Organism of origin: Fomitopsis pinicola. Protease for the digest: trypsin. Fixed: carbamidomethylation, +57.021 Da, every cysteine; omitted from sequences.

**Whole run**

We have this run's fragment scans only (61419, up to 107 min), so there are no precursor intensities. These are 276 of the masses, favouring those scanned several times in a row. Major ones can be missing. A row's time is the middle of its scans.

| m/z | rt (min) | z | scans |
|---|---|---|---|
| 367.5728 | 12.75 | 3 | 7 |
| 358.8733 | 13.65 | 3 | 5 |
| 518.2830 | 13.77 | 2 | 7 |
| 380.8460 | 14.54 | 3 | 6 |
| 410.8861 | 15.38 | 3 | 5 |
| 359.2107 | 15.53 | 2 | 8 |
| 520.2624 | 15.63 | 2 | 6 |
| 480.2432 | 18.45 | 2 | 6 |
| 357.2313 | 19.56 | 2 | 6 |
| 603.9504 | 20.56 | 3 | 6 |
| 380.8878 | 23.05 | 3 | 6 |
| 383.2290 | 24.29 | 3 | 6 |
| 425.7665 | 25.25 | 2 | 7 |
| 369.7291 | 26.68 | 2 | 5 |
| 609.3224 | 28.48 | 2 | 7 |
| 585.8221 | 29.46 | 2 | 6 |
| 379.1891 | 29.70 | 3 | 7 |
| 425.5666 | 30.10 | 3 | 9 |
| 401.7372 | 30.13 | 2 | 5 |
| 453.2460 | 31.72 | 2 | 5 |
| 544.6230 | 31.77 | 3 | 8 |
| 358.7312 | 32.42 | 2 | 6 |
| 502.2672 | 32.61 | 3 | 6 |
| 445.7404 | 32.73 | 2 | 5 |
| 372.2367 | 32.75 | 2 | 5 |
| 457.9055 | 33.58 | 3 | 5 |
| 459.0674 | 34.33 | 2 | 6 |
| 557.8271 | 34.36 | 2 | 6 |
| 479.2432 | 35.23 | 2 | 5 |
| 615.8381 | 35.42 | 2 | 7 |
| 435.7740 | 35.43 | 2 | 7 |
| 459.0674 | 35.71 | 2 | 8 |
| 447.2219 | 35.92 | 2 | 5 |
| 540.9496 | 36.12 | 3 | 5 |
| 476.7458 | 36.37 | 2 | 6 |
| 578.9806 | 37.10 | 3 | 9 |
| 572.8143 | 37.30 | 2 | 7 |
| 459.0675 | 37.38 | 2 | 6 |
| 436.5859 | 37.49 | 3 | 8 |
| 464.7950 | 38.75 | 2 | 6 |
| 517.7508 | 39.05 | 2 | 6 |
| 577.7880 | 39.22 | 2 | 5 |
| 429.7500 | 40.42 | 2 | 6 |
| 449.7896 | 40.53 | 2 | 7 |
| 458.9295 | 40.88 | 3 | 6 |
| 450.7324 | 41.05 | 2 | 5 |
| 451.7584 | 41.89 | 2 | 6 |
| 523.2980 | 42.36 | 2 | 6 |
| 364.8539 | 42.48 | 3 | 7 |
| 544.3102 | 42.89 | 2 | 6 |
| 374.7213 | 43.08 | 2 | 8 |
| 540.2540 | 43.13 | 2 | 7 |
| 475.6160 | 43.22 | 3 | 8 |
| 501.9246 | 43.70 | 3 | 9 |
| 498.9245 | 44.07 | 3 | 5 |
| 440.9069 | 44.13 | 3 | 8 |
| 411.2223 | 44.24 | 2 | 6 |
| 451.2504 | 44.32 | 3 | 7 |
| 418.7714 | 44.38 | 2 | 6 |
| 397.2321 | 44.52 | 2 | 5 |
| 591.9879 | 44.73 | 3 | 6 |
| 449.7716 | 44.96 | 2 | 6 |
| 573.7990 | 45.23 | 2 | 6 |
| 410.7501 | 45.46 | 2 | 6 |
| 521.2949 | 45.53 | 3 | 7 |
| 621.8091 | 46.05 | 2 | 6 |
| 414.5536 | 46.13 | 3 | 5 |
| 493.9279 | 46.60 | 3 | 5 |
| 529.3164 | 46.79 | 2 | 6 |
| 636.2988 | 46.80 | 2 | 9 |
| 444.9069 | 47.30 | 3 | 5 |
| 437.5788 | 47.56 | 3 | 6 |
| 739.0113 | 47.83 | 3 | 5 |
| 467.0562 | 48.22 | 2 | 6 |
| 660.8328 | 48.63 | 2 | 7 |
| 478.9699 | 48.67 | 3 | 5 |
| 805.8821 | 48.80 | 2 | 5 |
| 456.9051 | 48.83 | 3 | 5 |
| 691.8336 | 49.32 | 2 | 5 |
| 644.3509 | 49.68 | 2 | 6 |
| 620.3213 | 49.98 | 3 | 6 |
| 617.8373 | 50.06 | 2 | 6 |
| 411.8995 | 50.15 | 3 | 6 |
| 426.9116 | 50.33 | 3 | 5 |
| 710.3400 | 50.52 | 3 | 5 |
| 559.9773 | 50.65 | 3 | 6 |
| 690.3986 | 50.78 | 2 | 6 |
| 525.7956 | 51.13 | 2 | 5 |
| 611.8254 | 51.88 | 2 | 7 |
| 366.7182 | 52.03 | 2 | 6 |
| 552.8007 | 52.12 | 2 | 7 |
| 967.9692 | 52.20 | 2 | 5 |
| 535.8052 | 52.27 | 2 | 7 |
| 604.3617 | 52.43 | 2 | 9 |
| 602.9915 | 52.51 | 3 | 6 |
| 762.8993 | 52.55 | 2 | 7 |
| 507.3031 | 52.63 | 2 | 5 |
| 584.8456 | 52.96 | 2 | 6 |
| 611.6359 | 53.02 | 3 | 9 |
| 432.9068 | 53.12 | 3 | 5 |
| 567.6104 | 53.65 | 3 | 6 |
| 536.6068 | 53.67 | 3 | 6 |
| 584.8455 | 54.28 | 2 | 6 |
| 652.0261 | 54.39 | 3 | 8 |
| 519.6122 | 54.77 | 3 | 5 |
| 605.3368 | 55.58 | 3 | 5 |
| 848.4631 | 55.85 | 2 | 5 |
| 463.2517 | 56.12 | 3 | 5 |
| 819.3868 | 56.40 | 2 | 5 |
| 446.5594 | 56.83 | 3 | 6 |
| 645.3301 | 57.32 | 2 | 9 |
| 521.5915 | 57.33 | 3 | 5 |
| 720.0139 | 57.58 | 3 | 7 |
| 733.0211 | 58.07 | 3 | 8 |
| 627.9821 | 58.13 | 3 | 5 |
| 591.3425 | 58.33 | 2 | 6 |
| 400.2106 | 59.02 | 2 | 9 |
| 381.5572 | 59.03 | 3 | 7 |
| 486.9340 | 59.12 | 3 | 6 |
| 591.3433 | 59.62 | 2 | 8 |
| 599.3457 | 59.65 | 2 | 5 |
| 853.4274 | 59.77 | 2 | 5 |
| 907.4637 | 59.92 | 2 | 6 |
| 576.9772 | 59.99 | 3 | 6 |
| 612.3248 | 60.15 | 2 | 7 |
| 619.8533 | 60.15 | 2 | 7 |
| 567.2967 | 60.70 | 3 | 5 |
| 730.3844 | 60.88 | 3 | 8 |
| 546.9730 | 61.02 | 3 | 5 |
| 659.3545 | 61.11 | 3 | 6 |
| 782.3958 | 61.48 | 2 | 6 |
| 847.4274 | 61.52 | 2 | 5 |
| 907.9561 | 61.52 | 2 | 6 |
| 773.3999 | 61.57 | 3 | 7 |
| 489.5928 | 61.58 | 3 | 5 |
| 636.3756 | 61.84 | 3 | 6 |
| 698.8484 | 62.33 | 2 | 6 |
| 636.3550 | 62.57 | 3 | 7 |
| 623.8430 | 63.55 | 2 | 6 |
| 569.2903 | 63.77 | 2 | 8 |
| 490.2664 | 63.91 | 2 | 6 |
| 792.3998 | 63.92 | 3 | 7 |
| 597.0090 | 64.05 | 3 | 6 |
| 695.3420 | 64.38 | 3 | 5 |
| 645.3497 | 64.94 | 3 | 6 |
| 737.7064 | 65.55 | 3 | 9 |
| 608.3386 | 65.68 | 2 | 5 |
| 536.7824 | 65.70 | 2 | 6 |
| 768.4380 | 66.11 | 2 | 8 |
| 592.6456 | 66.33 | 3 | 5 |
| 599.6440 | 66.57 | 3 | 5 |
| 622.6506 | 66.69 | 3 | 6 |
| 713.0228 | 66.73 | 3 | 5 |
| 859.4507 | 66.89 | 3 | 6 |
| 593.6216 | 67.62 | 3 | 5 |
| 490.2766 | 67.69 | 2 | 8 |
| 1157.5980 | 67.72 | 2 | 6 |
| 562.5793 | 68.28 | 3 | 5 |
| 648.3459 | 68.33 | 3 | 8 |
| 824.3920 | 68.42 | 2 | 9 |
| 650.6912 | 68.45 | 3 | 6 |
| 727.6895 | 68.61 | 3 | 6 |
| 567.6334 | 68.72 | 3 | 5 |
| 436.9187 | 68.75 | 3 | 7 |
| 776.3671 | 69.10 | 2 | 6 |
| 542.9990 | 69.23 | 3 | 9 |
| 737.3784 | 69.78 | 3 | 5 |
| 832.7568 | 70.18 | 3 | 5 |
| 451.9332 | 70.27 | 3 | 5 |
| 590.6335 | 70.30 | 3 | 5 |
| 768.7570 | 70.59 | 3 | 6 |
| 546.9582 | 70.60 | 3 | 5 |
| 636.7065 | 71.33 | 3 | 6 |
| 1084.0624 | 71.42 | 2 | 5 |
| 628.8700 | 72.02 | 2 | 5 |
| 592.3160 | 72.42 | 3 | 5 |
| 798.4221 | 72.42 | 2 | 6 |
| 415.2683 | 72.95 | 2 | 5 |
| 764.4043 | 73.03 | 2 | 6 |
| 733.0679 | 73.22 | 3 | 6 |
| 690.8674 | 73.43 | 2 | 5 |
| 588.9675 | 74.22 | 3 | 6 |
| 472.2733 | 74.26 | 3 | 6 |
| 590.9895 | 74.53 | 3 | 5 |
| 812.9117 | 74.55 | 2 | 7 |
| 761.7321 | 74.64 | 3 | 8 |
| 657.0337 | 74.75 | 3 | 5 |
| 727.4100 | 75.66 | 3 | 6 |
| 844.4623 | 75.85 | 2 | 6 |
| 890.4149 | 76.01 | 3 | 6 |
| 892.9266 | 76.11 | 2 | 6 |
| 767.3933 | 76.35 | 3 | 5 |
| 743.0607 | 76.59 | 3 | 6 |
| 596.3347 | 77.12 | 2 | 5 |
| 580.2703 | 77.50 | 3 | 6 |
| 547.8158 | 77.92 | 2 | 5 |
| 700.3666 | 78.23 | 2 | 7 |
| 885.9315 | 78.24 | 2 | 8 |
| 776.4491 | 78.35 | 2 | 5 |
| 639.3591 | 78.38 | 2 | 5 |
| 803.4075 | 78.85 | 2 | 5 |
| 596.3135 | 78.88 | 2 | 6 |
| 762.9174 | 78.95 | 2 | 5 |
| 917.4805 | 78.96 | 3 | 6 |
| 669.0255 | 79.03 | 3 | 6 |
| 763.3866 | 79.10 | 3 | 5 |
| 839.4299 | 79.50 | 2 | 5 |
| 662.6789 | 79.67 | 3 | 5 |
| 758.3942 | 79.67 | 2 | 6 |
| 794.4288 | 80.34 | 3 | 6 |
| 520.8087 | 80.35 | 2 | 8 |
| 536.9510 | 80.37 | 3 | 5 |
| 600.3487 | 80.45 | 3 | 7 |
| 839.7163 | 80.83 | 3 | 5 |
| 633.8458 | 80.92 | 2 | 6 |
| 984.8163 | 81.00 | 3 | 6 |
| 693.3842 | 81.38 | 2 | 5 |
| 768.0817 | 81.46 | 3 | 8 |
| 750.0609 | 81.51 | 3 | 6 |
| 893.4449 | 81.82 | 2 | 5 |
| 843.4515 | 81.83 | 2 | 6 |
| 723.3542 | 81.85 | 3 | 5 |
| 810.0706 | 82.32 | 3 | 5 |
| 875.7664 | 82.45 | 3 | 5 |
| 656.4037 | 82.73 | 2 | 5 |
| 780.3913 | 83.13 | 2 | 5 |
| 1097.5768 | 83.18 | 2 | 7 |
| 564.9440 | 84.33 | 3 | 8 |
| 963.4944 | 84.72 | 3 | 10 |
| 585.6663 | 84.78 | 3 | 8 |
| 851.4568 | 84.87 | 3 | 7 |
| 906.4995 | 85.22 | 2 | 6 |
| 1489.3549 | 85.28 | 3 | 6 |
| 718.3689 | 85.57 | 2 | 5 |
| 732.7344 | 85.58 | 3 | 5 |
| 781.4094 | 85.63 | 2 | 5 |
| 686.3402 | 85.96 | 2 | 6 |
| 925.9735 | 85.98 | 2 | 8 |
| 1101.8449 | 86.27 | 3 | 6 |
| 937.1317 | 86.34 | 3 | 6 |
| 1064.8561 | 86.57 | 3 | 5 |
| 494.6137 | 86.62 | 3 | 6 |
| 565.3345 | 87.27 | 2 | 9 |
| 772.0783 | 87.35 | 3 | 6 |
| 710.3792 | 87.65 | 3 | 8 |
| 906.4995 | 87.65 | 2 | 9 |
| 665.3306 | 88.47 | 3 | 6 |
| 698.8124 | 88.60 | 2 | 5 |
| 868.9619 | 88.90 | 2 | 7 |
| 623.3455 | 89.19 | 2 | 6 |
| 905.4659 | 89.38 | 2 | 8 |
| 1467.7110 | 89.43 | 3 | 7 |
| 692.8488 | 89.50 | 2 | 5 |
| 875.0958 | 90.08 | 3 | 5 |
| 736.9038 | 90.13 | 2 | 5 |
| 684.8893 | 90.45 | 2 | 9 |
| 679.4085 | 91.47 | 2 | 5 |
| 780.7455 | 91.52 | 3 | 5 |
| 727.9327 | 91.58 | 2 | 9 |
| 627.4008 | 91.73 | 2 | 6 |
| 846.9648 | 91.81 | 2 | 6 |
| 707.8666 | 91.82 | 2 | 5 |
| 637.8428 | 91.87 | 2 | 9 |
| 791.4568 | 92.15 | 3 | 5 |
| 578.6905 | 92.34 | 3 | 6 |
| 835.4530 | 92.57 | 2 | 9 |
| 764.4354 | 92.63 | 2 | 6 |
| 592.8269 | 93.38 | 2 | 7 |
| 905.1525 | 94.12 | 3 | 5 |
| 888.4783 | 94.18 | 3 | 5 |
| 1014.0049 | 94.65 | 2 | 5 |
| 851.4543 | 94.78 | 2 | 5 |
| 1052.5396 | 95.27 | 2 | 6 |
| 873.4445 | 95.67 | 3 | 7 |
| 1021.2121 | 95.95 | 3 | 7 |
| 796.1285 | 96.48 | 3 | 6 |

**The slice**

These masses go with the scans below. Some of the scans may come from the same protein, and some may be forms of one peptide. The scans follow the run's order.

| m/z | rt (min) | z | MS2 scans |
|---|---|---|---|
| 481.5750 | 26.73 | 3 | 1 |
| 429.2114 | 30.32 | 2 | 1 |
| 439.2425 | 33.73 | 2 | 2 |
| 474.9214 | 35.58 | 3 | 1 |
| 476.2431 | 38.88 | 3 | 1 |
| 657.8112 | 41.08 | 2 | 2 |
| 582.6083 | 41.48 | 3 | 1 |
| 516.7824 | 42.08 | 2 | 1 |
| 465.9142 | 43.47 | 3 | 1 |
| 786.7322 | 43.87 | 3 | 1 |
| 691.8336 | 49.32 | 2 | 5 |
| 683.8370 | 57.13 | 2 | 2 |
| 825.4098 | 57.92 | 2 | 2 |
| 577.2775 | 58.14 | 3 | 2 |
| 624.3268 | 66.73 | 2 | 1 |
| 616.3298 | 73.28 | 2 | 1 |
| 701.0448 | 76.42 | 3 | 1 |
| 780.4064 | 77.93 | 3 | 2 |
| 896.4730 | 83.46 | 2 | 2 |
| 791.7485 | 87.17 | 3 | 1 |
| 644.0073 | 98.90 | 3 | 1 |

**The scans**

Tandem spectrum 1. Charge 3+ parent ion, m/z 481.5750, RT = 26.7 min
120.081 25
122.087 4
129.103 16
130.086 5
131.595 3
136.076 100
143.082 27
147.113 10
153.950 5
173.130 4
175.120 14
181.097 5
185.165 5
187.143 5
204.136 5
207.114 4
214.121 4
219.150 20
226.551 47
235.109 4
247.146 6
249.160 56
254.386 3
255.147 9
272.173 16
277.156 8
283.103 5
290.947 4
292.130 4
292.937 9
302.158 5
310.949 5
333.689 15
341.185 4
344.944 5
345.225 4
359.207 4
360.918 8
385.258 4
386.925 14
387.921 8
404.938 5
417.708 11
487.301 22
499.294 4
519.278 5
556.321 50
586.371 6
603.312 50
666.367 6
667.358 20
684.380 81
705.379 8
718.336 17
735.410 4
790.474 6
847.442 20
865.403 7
Best match: AAAYEM[Oxidation]GFVPSRK, 90%
From: NADH-ubiquinone oxidoreductase 78 kDa subunit, mitochondrial (FOMPIDRAFT_161048, S8F480, Fomitopsis schrenkii)
Peaks accounted for: [(120.081, "F immonium"), (129.103, "y1-H2O"), (130.086, "y1-NH3"), (136.076, "Y immonium"), (143.082, "b2"), (147.113, "y1"), (214.121, "b3"), (487.301, "y4"), (586.371, "y5"), (790.474, "y7")]

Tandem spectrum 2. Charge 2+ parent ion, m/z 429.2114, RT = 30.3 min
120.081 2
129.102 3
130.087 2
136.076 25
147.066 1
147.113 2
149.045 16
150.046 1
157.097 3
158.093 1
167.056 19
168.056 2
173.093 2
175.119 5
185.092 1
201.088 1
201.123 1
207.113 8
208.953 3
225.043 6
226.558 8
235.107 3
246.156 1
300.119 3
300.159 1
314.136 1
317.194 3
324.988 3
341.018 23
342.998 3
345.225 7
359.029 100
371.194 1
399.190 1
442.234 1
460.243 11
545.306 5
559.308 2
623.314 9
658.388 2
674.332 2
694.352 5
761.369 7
Best match: YAYDGLR, 95%
From: NADH-ubiquinone oxidoreductase 78 kDa subunit, mitochondrial (FOMPIDRAFT_161048, S8F480, Fomitopsis schrenkii)
Peaks accounted for: [(136.076, "Y immonium"), (158.093, "y1-NH3"), (175.119, "y1"), (207.113, "a2"), (235.107, "b2"), (345.225, "y3"), (623.314, "y5"), (694.352, "y6")]

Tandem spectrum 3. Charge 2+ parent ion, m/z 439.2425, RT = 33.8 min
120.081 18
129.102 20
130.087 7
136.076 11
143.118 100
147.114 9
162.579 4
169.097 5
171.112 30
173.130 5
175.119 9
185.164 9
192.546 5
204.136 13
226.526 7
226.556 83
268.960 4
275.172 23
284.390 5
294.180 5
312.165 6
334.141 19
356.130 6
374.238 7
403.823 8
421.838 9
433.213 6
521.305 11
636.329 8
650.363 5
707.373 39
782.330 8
Best match: AVADFVAGK, 99%
From: NADH-ubiquinone oxidoreductase 78 kDa subunit, mitochondrial (FOMPIDRAFT_161048, S8F480, Fomitopsis schrenkii)
Peaks accounted for: [(120.081, "F immonium"), (129.102, "y1-H2O"), (130.087, "y1-NH3"), (143.118, "a2"), (147.114, "y1"), (171.112, "b2"), (204.136, "y2"), (275.172, "y3"), (334.141, "internal ADF"), (374.238, "y4"), (521.305, "y5"), (636.329, "y6"), (707.373, "y7")]

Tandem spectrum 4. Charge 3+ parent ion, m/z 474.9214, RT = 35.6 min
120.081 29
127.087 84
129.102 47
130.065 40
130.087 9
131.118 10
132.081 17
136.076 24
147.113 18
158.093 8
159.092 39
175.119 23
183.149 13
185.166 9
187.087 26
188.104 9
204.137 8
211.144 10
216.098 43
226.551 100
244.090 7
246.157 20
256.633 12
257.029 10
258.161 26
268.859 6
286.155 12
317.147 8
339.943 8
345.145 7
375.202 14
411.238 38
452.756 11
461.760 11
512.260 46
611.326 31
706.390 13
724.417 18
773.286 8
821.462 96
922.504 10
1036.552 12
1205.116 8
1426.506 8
Best match: VWTNTPLVHEAR, 99%
From: NADH-ubiquinone oxidoreductase 78 kDa subunit, mitochondrial (FOMPIDRAFT_161048, S8F480, Fomitopsis schrenkii)
Peaks accounted for: [(158.093, "y1-NH3"), (159.092, "W immonium"), (175.119, "y1"), (183.149, "internal PL-CO"), (188.104, "y3²⁺"), (211.144, "internal PL"), (216.098, "internal TN"), (246.157, "y2"), (256.633, "y4²⁺"), (258.161, "a2"), (286.155, "b2"), (317.147, "internal TNT"), (375.202, "y3"), (411.238, "y7²⁺"), (452.756, "y8-H2O²⁺"), (461.760, "y8²⁺"), (512.260, "y4"), (611.326, "y5"), (706.390, "y6-H2O"), (724.417, "y6"), (821.462, "y7"), (922.504, "y8"), (1036.552, "y9")]

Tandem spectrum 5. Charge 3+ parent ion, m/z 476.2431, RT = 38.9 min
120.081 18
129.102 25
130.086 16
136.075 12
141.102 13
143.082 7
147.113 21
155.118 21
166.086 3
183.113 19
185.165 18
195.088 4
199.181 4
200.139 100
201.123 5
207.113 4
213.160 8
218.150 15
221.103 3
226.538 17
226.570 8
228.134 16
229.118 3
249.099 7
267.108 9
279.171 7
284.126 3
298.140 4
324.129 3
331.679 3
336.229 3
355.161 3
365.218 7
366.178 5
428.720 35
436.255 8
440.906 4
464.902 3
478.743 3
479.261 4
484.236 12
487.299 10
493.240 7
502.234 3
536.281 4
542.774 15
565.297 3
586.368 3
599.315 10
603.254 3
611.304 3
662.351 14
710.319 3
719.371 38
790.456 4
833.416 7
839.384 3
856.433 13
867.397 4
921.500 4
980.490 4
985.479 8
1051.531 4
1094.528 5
Compared with scan 1, this peptide measures about 16.00 Da lighter. The peaks in common include scan 1's b2, y1, y4, y5 and y7.
Best match: AAAYEMGFVPSRK, 90%
From: NADH-ubiquinone oxidoreductase 78 kDa subunit, mitochondrial (FOMPIDRAFT_161048, S8F480, Fomitopsis schrenkii)
Peaks accounted for: [(120.081, "F immonium"), (129.102, "y1-H2O"), (130.086, "y1-NH3"), (136.075, "Y immonium"), (143.082, "b2"), (147.113, "y1"), (487.299, "y4"), (586.368, "y5"), (790.456, "y7"), (921.500, "y8")]
Further peaks fit a co-eluting peptide: NIIVEHGPEAFAK, charge 3, m/z 475.59; its peaks: y2 218.150, b2 228.134, y3 365.218, y4 436.255, y5 565.297, y6 662.351, y7 719.371, y8 856.433, y9 985.479

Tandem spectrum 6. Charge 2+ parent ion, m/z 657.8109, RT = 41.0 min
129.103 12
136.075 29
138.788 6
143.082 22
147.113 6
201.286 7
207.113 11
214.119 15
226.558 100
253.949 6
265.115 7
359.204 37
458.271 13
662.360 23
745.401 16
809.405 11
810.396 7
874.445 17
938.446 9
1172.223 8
Against scan 1, this peptide measures about 128.10 Da lighter. The peaks in common include scan 1's b2 and b3. Shifted by that mass: scan 1's y4 to 359.204 (y3 here), y5 to 458.271 (y4 here).
Best match: AAAYEM[Oxidation]GFVPSR, 99%
From: NADH-ubiquinone oxidoreductase 78 kDa subunit, mitochondrial (FOMPIDRAFT_161048, S8F480, Fomitopsis schrenkii)
Peaks accounted for: [(136.075, "Y immonium"), (143.082, "b2"), (214.119, "b3"), (359.204, "y3"), (458.271, "y4"), (662.360, "y6"), (745.401, "y7-CH4SO"), (809.405, "y7"), (874.445, "y8-CH4SO"), (938.446, "y8")]

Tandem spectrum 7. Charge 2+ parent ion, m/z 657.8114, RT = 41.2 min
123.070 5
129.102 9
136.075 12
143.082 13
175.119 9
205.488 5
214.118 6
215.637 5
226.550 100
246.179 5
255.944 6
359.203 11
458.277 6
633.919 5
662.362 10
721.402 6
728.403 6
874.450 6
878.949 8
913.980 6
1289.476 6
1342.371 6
The same precursor as scan 6 and at about the same time. Recurring here: scan 6's b2, b3, y3, y4 and y6.
Best match: AAAYEM[Oxidation]GFVPSR, 99%
From: NADH-ubiquinone oxidoreductase 78 kDa subunit, mitochondrial (FOMPIDRAFT_161048, S8F480, Fomitopsis schrenkii)
Peaks accounted for: [(136.075, "Y immonium"), (143.082, "b2"), (175.119, "y1"), (214.118, "b3"), (359.203, "y3"), (458.277, "y4"), (662.362, "y6")]

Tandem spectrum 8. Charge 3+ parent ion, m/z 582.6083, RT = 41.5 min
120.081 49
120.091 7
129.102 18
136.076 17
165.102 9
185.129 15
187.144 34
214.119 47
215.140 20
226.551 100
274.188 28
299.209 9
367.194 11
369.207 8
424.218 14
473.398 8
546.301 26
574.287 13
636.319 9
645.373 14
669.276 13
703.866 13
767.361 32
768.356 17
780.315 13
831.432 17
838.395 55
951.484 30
Best match: HTDSIDVM[Oxidation]DAVGSNIR, 90%
From: NADH-ubiquinone oxidoreductase 78 kDa subunit, mitochondrial (FOMPIDRAFT_161048, S8F480, Fomitopsis schrenkii)
Peaks accounted for: [(546.301, "y5"), (645.373, "y6"), (669.276, "b6"), (768.356, "b7"), (831.432, "y8")]
Further peaks fit a co-eluting peptide: GGVLADEVGYGK, charge 2, m/z 582.80; its peaks: b3 214.119, y4 424.218, y7 767.361, y8 838.395, y9 951.484

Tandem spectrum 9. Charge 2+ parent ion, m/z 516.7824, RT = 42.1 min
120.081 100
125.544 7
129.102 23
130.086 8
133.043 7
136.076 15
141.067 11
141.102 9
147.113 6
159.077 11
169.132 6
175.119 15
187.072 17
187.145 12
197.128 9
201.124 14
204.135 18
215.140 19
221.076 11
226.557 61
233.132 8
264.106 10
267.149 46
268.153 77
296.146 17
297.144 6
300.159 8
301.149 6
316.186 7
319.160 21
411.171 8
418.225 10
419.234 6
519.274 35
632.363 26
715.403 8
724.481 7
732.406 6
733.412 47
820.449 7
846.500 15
Best match: ADITLTVDGK, 99%
From: NADH-ubiquinone oxidoreductase 78 kDa subunit, mitochondrial (FOMPIDRAFT_161048, S8F480, Fomitopsis schrenkii)
Peaks accounted for: [(129.102, "y1-H2O"), (130.086, "y1-NH3"), (147.113, "y1"), (159.077, "a2"), (187.072, "b2"), (204.135, "y2"), (300.159, "b3"), (301.149, "y3-H2O"), (316.186, "internal TLT"), (319.160, "y3"), (418.225, "y4"), (519.274, "y5"), (632.363, "y6"), (715.403, "y7-H2O"), (733.412, "y7"), (846.500, "y8")]

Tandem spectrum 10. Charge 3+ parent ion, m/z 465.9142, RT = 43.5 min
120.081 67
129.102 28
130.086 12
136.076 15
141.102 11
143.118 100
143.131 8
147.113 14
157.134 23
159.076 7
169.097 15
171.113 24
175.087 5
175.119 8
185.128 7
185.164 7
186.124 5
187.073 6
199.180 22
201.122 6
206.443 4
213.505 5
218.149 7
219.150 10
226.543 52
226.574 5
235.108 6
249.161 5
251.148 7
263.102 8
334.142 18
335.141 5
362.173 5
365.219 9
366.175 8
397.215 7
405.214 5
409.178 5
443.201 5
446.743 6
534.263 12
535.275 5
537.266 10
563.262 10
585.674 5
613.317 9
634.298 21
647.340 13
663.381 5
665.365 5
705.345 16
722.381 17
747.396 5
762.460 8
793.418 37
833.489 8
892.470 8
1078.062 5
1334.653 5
Against scan 3, the neutral mass is about 518.25 Da heavier. Recurring here: scan 3's b2 and y1. Moved by the same mass: that scan's y2 to 722.381 (y7 here), y3 to 793.418 (y8 here).
Best match: AVADFVAGKGDFAK, 99%
From: NADH-ubiquinone oxidoreductase 78 kDa subunit, mitochondrial (FOMPIDRAFT_161048, S8F480, Fomitopsis schrenkii)
Peaks accounted for: [(120.081, "F immonium"), (129.102, "y1-H2O"), (130.086, "y1-NH3"), (143.118, "a2"), (147.113, "y1"), (159.076, "internal AD-CO"), (171.113, "b2"), (186.124, "internal GK"), (187.073, "internal AD"), (201.122, "y2-NH3"), (218.149, "y2"), (235.108, "internal DF-CO"), (263.102, "internal DF"), (334.142, "internal ADF"), (362.173, "internal DFV"), (365.219, "y3"), (397.215, "y8²⁺"), (446.743, "y9²⁺"), (537.266, "y5"), (613.317, "y12²⁺"), (665.365, "y6"), (722.381, "y7"), (793.418, "y8")]
Further peaks fit a co-eluting peptide: IHDPALLAEQMR, charge 3, m/z 465.25; its peaks: y1 175.119, b2 251.148, b3 366.175, b5 534.263, y4 563.262, y5 634.298

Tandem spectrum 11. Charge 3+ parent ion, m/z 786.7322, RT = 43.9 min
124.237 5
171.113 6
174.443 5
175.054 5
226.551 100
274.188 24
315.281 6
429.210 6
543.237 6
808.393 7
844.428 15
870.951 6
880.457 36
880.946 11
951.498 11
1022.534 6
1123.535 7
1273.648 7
Best match: LGSDNLAIDSVGGHAAPSHAVDVR, 90%
From: NADH-ubiquinone oxidoreductase 78 kDa subunit, mitochondrial (FOMPIDRAFT_161048, S8F480, Fomitopsis schrenkii)
Peaks accounted for: [(171.113, "b2"), (274.188, "y2"), (844.428, "y17²⁺"), (870.951, "y18-H2O²⁺"), (880.457, "y8"), (951.498, "y9"), (1022.534, "y10"), (1273.648, "y13")]

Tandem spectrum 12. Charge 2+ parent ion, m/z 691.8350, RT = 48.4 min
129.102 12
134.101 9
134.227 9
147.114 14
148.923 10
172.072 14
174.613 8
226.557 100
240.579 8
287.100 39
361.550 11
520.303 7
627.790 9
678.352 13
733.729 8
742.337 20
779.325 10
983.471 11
Best match: GNDLQIGM[Oxidation]YVEK, 45%; or GNDIQIGM[Oxidation]YVEK, 45%
Leucine and isoleucine cannot be told apart here.
From: NADH-ubiquinone oxidoreductase 78 kDa subunit, mitochondrial (FOMPIDRAFT_161048, S8F480, Fomitopsis schrenkii)
Peaks accounted for, taking the likeliest candidate: [(129.102, "y1-H2O"), (147.114, "y1"), (172.072, "b2"), (287.100, "b3"), (678.352, "y6-CH4SO"), (742.337, "y6")]

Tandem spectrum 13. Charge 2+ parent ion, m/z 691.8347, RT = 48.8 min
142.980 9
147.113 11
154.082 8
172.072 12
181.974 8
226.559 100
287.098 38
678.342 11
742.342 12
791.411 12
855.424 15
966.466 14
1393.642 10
Best match: GNDLQIGM[Oxidation]YVEK, 45%; or GNDIQIGM[Oxidation]YVEK, 45%
Leucine and isoleucine cannot be told apart here.
From: NADH-ubiquinone oxidoreductase 78 kDa subunit, mitochondrial (FOMPIDRAFT_161048, S8F480, Fomitopsis schrenkii)
Peaks accounted for, taking the likeliest candidate: [(147.113, "y1"), (172.072, "b2"), (287.098, "b3"), (678.342, "y6-CH4SO"), (742.342, "y6"), (855.424, "y7"), (966.466, "y8-NH3")]

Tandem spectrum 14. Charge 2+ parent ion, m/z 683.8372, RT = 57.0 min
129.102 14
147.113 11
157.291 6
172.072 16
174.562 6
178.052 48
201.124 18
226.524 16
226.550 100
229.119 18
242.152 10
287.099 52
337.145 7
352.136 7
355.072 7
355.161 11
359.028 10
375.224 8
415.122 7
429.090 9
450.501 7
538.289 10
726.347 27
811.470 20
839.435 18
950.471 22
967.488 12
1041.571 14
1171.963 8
Best match: GNDLQIGMYVEK, 50%; or GNDIQIGMYVEK, 50%
Leucine and isoleucine cannot be told apart here.
From: NADH-ubiquinone oxidoreductase 78 kDa subunit, mitochondrial (FOMPIDRAFT_161048, S8F480, Fomitopsis schrenkii)
Peaks accounted for, taking the likeliest candidate: [(129.102, "y1-H2O"), (147.113, "y1"), (172.072, "b2"), (287.099, "b3"), (352.136, "internal GMY"), (355.161, "y6-NH3²⁺"), (375.224, "y3"), (538.289, "y4"), (726.347, "y6"), (839.435, "y7"), (950.471, "y8-NH3"), (967.488, "y8")]

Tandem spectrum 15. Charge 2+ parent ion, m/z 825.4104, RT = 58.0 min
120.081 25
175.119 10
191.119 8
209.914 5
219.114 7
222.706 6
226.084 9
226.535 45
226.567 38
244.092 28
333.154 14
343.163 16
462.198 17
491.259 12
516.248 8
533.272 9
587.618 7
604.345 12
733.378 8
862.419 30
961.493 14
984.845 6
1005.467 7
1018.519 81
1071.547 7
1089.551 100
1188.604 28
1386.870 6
Best match: FANEVAGVEELGTTGR, 99%
From: NADH-ubiquinone oxidoreductase 78 kDa subunit, mitochondrial (FOMPIDRAFT_161048, S8F480, Fomitopsis schrenkii)
Peaks accounted for: [(120.081, "F immonium"), (175.119, "y1"), (191.119, "a2"), (219.114, "b2"), (226.084, "internal NE-H2O"), (244.092, "internal NE"), (333.154, "b3"), (343.163, "internal NEV"), (462.198, "b4"), (491.259, "y5"), (604.345, "y6"), (733.378, "y7"), (862.419, "y8"), (961.493, "y9"), (1018.519, "y10"), (1071.547, "y11-H2O"), (1089.551, "y11"), (1188.604, "y12")]

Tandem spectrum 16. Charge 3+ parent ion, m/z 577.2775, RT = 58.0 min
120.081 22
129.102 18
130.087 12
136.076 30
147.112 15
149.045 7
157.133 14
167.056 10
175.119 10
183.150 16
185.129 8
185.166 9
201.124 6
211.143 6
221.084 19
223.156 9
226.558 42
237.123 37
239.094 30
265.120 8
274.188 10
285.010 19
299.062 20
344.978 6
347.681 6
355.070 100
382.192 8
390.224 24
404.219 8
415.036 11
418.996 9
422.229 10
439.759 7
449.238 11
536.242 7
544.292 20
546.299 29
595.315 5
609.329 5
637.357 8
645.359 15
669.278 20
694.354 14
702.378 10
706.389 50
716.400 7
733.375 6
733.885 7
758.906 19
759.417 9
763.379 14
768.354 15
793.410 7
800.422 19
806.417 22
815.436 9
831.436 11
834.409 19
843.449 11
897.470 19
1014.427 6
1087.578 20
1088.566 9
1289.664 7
Compared with scan 8, the neutral mass is about 15.99 Da lighter. Shared peaks include that scan's b6, b7, y5, y6 and y8.
Best match: HTDSIDVMDAVGSNIR, 90%
From: NADH-ubiquinone oxidoreductase 78 kDa subunit, mitochondrial (FOMPIDRAFT_161048, S8F480, Fomitopsis schrenkii)
Peaks accounted for: [(175.119, "y1"), (536.242, "b5-H2O"), (546.299, "y5"), (645.359, "y6"), (669.278, "b6"), (716.400, "y7"), (768.354, "b7"), (831.436, "y8"), (1014.427, "b9"), (1289.664, "y12")]
Further peaks fit a co-eluting peptide: TYDRINAPYETFIK, charge 3, m/z 577.63; its peaks: y1 147.112, b2 265.120, y5 637.357, b6 763.379, y6 800.422, b7 834.409, y7 897.470

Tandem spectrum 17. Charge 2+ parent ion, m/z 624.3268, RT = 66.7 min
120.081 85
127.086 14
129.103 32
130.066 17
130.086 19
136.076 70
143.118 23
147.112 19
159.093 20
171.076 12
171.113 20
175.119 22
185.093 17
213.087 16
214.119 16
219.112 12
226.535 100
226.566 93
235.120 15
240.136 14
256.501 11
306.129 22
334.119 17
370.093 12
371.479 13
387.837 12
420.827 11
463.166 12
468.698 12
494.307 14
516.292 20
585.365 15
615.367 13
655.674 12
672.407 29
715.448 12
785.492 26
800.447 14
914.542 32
Best match: M[Oxidation]WEISPTLVR, 99%
From: NADH-ubiquinone oxidoreductase 78 kDa subunit, mitochondrial (FOMPIDRAFT_161048, S8F480, Fomitopsis schrenkii)
Peaks accounted for: [(159.093, "W immonium"), (175.119, "y1"), (306.129, "a2"), (334.119, "b2"), (463.166, "b3"), (585.365, "y5"), (672.407, "y6"), (785.492, "y7"), (914.542, "y8")]

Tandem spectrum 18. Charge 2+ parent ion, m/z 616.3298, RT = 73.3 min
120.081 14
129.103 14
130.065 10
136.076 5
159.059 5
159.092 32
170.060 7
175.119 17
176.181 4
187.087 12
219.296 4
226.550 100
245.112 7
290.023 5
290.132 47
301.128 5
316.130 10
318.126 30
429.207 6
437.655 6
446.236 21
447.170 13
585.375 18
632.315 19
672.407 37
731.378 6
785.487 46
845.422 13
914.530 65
Against scan 17, the neutral mass is about 15.99 Da lighter. The peaks in common include scan 17's y1, y5, y6, y7 and y8. Moved by the same mass: scan 17's b2 to 318.126, b3 to 447.170.
Best match: MWEISPTLVR, 99%
From: NADH-ubiquinone oxidoreductase 78 kDa subunit, mitochondrial (FOMPIDRAFT_161048, S8F480, Fomitopsis schrenkii)
Peaks accounted for: [(159.092, "W immonium"), (175.119, "y1"), (290.132, "a2"), (316.130, "internal WE"), (318.126, "b2"), (447.170, "b3"), (585.375, "y5"), (672.407, "y6"), (785.487, "y7"), (914.530, "y8")]

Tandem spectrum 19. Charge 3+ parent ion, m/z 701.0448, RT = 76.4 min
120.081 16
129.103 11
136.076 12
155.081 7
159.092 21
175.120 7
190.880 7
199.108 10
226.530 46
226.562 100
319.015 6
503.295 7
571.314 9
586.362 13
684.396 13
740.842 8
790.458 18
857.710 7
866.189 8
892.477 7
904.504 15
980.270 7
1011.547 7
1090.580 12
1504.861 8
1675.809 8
Best match: NKSQLLTPEWNGFAVLQR, 90%
From: NADH-ubiquinone oxidoreductase 78 kDa subunit, mitochondrial (FOMPIDRAFT_161048, S8F480, Fomitopsis schrenkii)
Peaks accounted for: [(120.081, "F immonium"), (159.092, "W immonium"), (175.120, "y1"), (571.314, "b5"), (586.362, "y5"), (684.396, "b6"), (790.458, "y7"), (904.504, "y8"), (1011.547, "b9"), (1090.580, "y9")]

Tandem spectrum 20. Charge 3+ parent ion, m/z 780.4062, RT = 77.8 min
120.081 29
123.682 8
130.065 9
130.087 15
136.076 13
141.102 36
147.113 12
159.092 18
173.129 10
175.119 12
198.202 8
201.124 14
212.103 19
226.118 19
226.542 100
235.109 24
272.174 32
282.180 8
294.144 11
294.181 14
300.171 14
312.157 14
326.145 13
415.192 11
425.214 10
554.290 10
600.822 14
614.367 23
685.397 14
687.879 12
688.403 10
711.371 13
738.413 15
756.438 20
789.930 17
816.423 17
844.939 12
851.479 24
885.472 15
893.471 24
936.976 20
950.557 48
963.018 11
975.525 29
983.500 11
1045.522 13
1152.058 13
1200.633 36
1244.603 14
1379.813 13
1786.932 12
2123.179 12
Best match: EVTVPQGSALIQACEAAGATIPR, 90%
From: NADH-ubiquinone oxidoreductase 78 kDa subunit, mitochondrial (FOMPIDRAFT_161048, S8F480, Fomitopsis schrenkii)
Peaks accounted for: [(175.119, "y1"), (201.124, "a2"), (272.174, "y2"), (312.157, "b3-H2O"), (614.367, "y6"), (685.397, "y7"), (711.371, "b7"), (738.413, "y8-H2O"), (756.438, "y8"), (885.472, "y9"), (1045.522, "y10"), (1244.603, "y12")]

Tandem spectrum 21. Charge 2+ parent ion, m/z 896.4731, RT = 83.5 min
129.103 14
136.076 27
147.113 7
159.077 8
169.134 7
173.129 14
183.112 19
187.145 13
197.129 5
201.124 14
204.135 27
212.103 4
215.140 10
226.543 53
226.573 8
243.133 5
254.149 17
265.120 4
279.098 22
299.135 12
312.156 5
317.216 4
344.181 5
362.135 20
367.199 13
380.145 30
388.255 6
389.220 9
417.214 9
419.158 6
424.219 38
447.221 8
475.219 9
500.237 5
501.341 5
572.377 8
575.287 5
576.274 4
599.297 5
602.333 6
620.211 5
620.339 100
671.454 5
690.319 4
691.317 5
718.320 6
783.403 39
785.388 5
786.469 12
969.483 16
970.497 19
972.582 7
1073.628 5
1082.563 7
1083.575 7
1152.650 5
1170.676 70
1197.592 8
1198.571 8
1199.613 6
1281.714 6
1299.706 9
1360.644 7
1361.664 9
Best match: YDTLEPTSVDVALAGLK, 98%
From: NADH-ubiquinone oxidoreductase 78 kDa subunit, mitochondrial (FOMPIDRAFT_161048, S8F480, Fomitopsis schrenkii)
Peaks accounted for: [(129.103, "y1-H2O"), (136.076, "Y immonium"), (147.113, "y1"), (279.098, "b2"), (317.216, "y3"), (344.181, "internal TLE"), (362.135, "b3-H2O"), (380.145, "b3"), (388.255, "y4"), (475.219, "b4-H2O"), (500.237, "internal PTSVD"), (501.341, "y5"), (572.377, "y6"), (671.454, "y7"), (786.469, "y8"), (972.582, "y10"), (1073.628, "y11"), (1152.650, "y12-H2O"), (1170.676, "y12"), (1281.714, "y13-H2O"), (1299.706, "y13")]
Further peaks fit a co-eluting peptide: LSAGTYDLWYPVGYGK, charge 2, m/z 895.44; its peaks: b2 201.124, y2 204.135, y3 367.199, y4 424.219, y6 620.339, y7 783.403, y8 969.483, y9 1082.563, y10 1197.592

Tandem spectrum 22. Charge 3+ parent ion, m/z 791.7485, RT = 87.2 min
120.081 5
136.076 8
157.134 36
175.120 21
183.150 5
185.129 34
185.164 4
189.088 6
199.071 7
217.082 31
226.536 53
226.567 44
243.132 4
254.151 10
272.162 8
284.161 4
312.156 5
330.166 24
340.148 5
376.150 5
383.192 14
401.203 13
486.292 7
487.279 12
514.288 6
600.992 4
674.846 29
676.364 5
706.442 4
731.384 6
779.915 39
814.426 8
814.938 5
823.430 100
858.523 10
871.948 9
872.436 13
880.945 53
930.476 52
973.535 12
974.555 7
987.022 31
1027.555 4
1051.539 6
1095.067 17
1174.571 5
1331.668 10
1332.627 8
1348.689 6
Best match: ALSELVDSPLPYDDVLSLRDR, 99%
From: NADH-ubiquinone oxidoreductase 78 kDa subunit, mitochondrial (FOMPIDRAFT_161048, S8F480, Fomitopsis schrenkii)
Peaks accounted for: [(136.076, "Y immonium"), (157.134, "a2"), (175.120, "y1"), (185.129, "b2"), (189.088, "internal SE-CO"), (199.071, "internal SE-H2O"), (217.082, "internal SE"), (243.132, "internal EL"), (254.151, "b3-H2O"), (272.162, "b3"), (312.156, "internal LSE-H2O"), (330.166, "internal LSE"), (376.150, "internal PYD"), (383.192, "b4-H2O"), (401.203, "b4"), (486.292, "a5"), (487.279, "y8²⁺"), (514.288, "b5"), (674.846, "y11²⁺"), (731.384, "y12²⁺"), (779.915, "y13²⁺"), (814.426, "y14-H2O²⁺"), (823.430, "y14²⁺"), (858.523, "y7"), (871.948, "y15-H2O²⁺"), (872.436, "y15-NH3²⁺"), (880.945, "y15²⁺"), (930.476, "y16²⁺"), (973.535, "y8"), (987.022, "y17²⁺"), (1051.539, "y18²⁺"), (1095.067, "y19²⁺"), (1331.668, "y11-NH3"), (1348.689, "y11")]

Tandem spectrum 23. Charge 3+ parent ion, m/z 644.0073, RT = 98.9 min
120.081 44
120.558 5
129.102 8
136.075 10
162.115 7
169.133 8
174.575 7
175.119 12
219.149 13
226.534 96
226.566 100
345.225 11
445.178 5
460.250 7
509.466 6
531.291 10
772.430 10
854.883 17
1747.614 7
Best match: FVPVTWEDALAAVADGLR, 90%
From: NADH-ubiquinone oxidoreductase 78 kDa subunit, mitochondrial (FOMPIDRAFT_161048, S8F480, Fomitopsis schrenkii)
Peaks accounted for: [(120.081, "F immonium"), (175.119, "y1"), (219.149, "a2"), (345.225, "y3"), (460.250, "y4"), (531.291, "y5"), (772.430, "y8")]

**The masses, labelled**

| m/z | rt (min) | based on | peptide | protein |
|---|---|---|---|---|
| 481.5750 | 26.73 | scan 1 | AAAYEM[Oxidation]GFVPSRK | NADH-ubiquinone oxidoreductase 78 kDa subunit, mitochondrial (S8F480) |
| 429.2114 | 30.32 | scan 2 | YAYDGLR | NADH-ubiquinone oxidoreductase 78 kDa subunit, mitochondrial (S8F480) |
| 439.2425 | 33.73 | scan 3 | AVADFVAGK | NADH-ubiquinone oxidoreductase 78 kDa subunit, mitochondrial (S8F480) |
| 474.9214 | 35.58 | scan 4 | VWTNTPLVHEAR | NADH-ubiquinone oxidoreductase 78 kDa subunit, mitochondrial (S8F480) |
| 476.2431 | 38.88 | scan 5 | AAAYEMGFVPSRK | NADH-ubiquinone oxidoreductase 78 kDa subunit, mitochondrial (S8F480) |
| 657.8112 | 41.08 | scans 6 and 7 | AAAYEM[Oxidation]GFVPSR | NADH-ubiquinone oxidoreductase 78 kDa subunit, mitochondrial (S8F480) |
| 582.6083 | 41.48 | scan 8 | HTDSIDVM[Oxidation]DAVGSNIR | NADH-ubiquinone oxidoreductase 78 kDa subunit, mitochondrial (S8F480) |
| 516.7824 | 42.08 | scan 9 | ADITLTVDGK | NADH-ubiquinone oxidoreductase 78 kDa subunit, mitochondrial (S8F480) |
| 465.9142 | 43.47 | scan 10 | AVADFVAGKGDFAK | NADH-ubiquinone oxidoreductase 78 kDa subunit, mitochondrial (S8F480) |
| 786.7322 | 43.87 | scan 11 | LGSDNLAIDSVGGHAAPSHAVDVR | NADH-ubiquinone oxidoreductase 78 kDa subunit, mitochondrial (S8F480) |
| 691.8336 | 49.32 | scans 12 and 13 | GNDLQIGM[Oxidation]YVEK (I or L uncertain) | NADH-ubiquinone oxidoreductase 78 kDa subunit, mitochondrial (S8F480) |
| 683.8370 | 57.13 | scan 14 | GNDLQIGMYVEK (I or L uncertain) | NADH-ubiquinone oxidoreductase 78 kDa subunit, mitochondrial (S8F480) |
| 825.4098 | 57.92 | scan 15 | FANEVAGVEELGTTGR | NADH-ubiquinone oxidoreductase 78 kDa subunit, mitochondrial (S8F480) |
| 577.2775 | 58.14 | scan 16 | HTDSIDVMDAVGSNIR | NADH-ubiquinone oxidoreductase 78 kDa subunit, mitochondrial (S8F480) |
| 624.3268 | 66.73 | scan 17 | M[Oxidation]WEISPTLVR | NADH-ubiquinone oxidoreductase 78 kDa subunit, mitochondrial (S8F480) |
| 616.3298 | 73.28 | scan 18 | MWEISPTLVR | NADH-ubiquinone oxidoreductase 78 kDa subunit, mitochondrial (S8F480) |
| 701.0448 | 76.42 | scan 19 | NKSQLLTPEWNGFAVLQR | NADH-ubiquinone oxidoreductase 78 kDa subunit, mitochondrial (S8F480) |
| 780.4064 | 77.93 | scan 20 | EVTVPQGSALIQACEAAGATIPR | NADH-ubiquinone oxidoreductase 78 kDa subunit, mitochondrial (S8F480) |
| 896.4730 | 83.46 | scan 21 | YDTLEPTSVDVALAGLK | NADH-ubiquinone oxidoreductase 78 kDa subunit, mitochondrial (S8F480) |
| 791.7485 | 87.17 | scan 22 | ALSELVDSPLPYDDVLSLRDR | NADH-ubiquinone oxidoreductase 78 kDa subunit, mitochondrial (S8F480) |
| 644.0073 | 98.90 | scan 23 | FVPVTWEDALAAVADGLR | NADH-ubiquinone oxidoreductase 78 kDa subunit, mitochondrial (S8F480) |

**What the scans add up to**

- Scans 1, 2, 3, 4, 5, 6, 7, 8, 9, 10, 11, 12, 13, 14, 15, 16, 17, 18, 19, 20, 21, 22 and 23: 17 peptides of NADH-ubiquinone oxidoreductase 78 kDa subunit, mitochondrial (FOMPIDRAFT_161048, S8F480, Fomitopsis schrenkii). These scans cover residues 38-70, 110-121, 195-222, 257-272, 302-308, 323-340, 372-395, 464-477, 513-530, 535-547 and 634-681 of its 744 residues.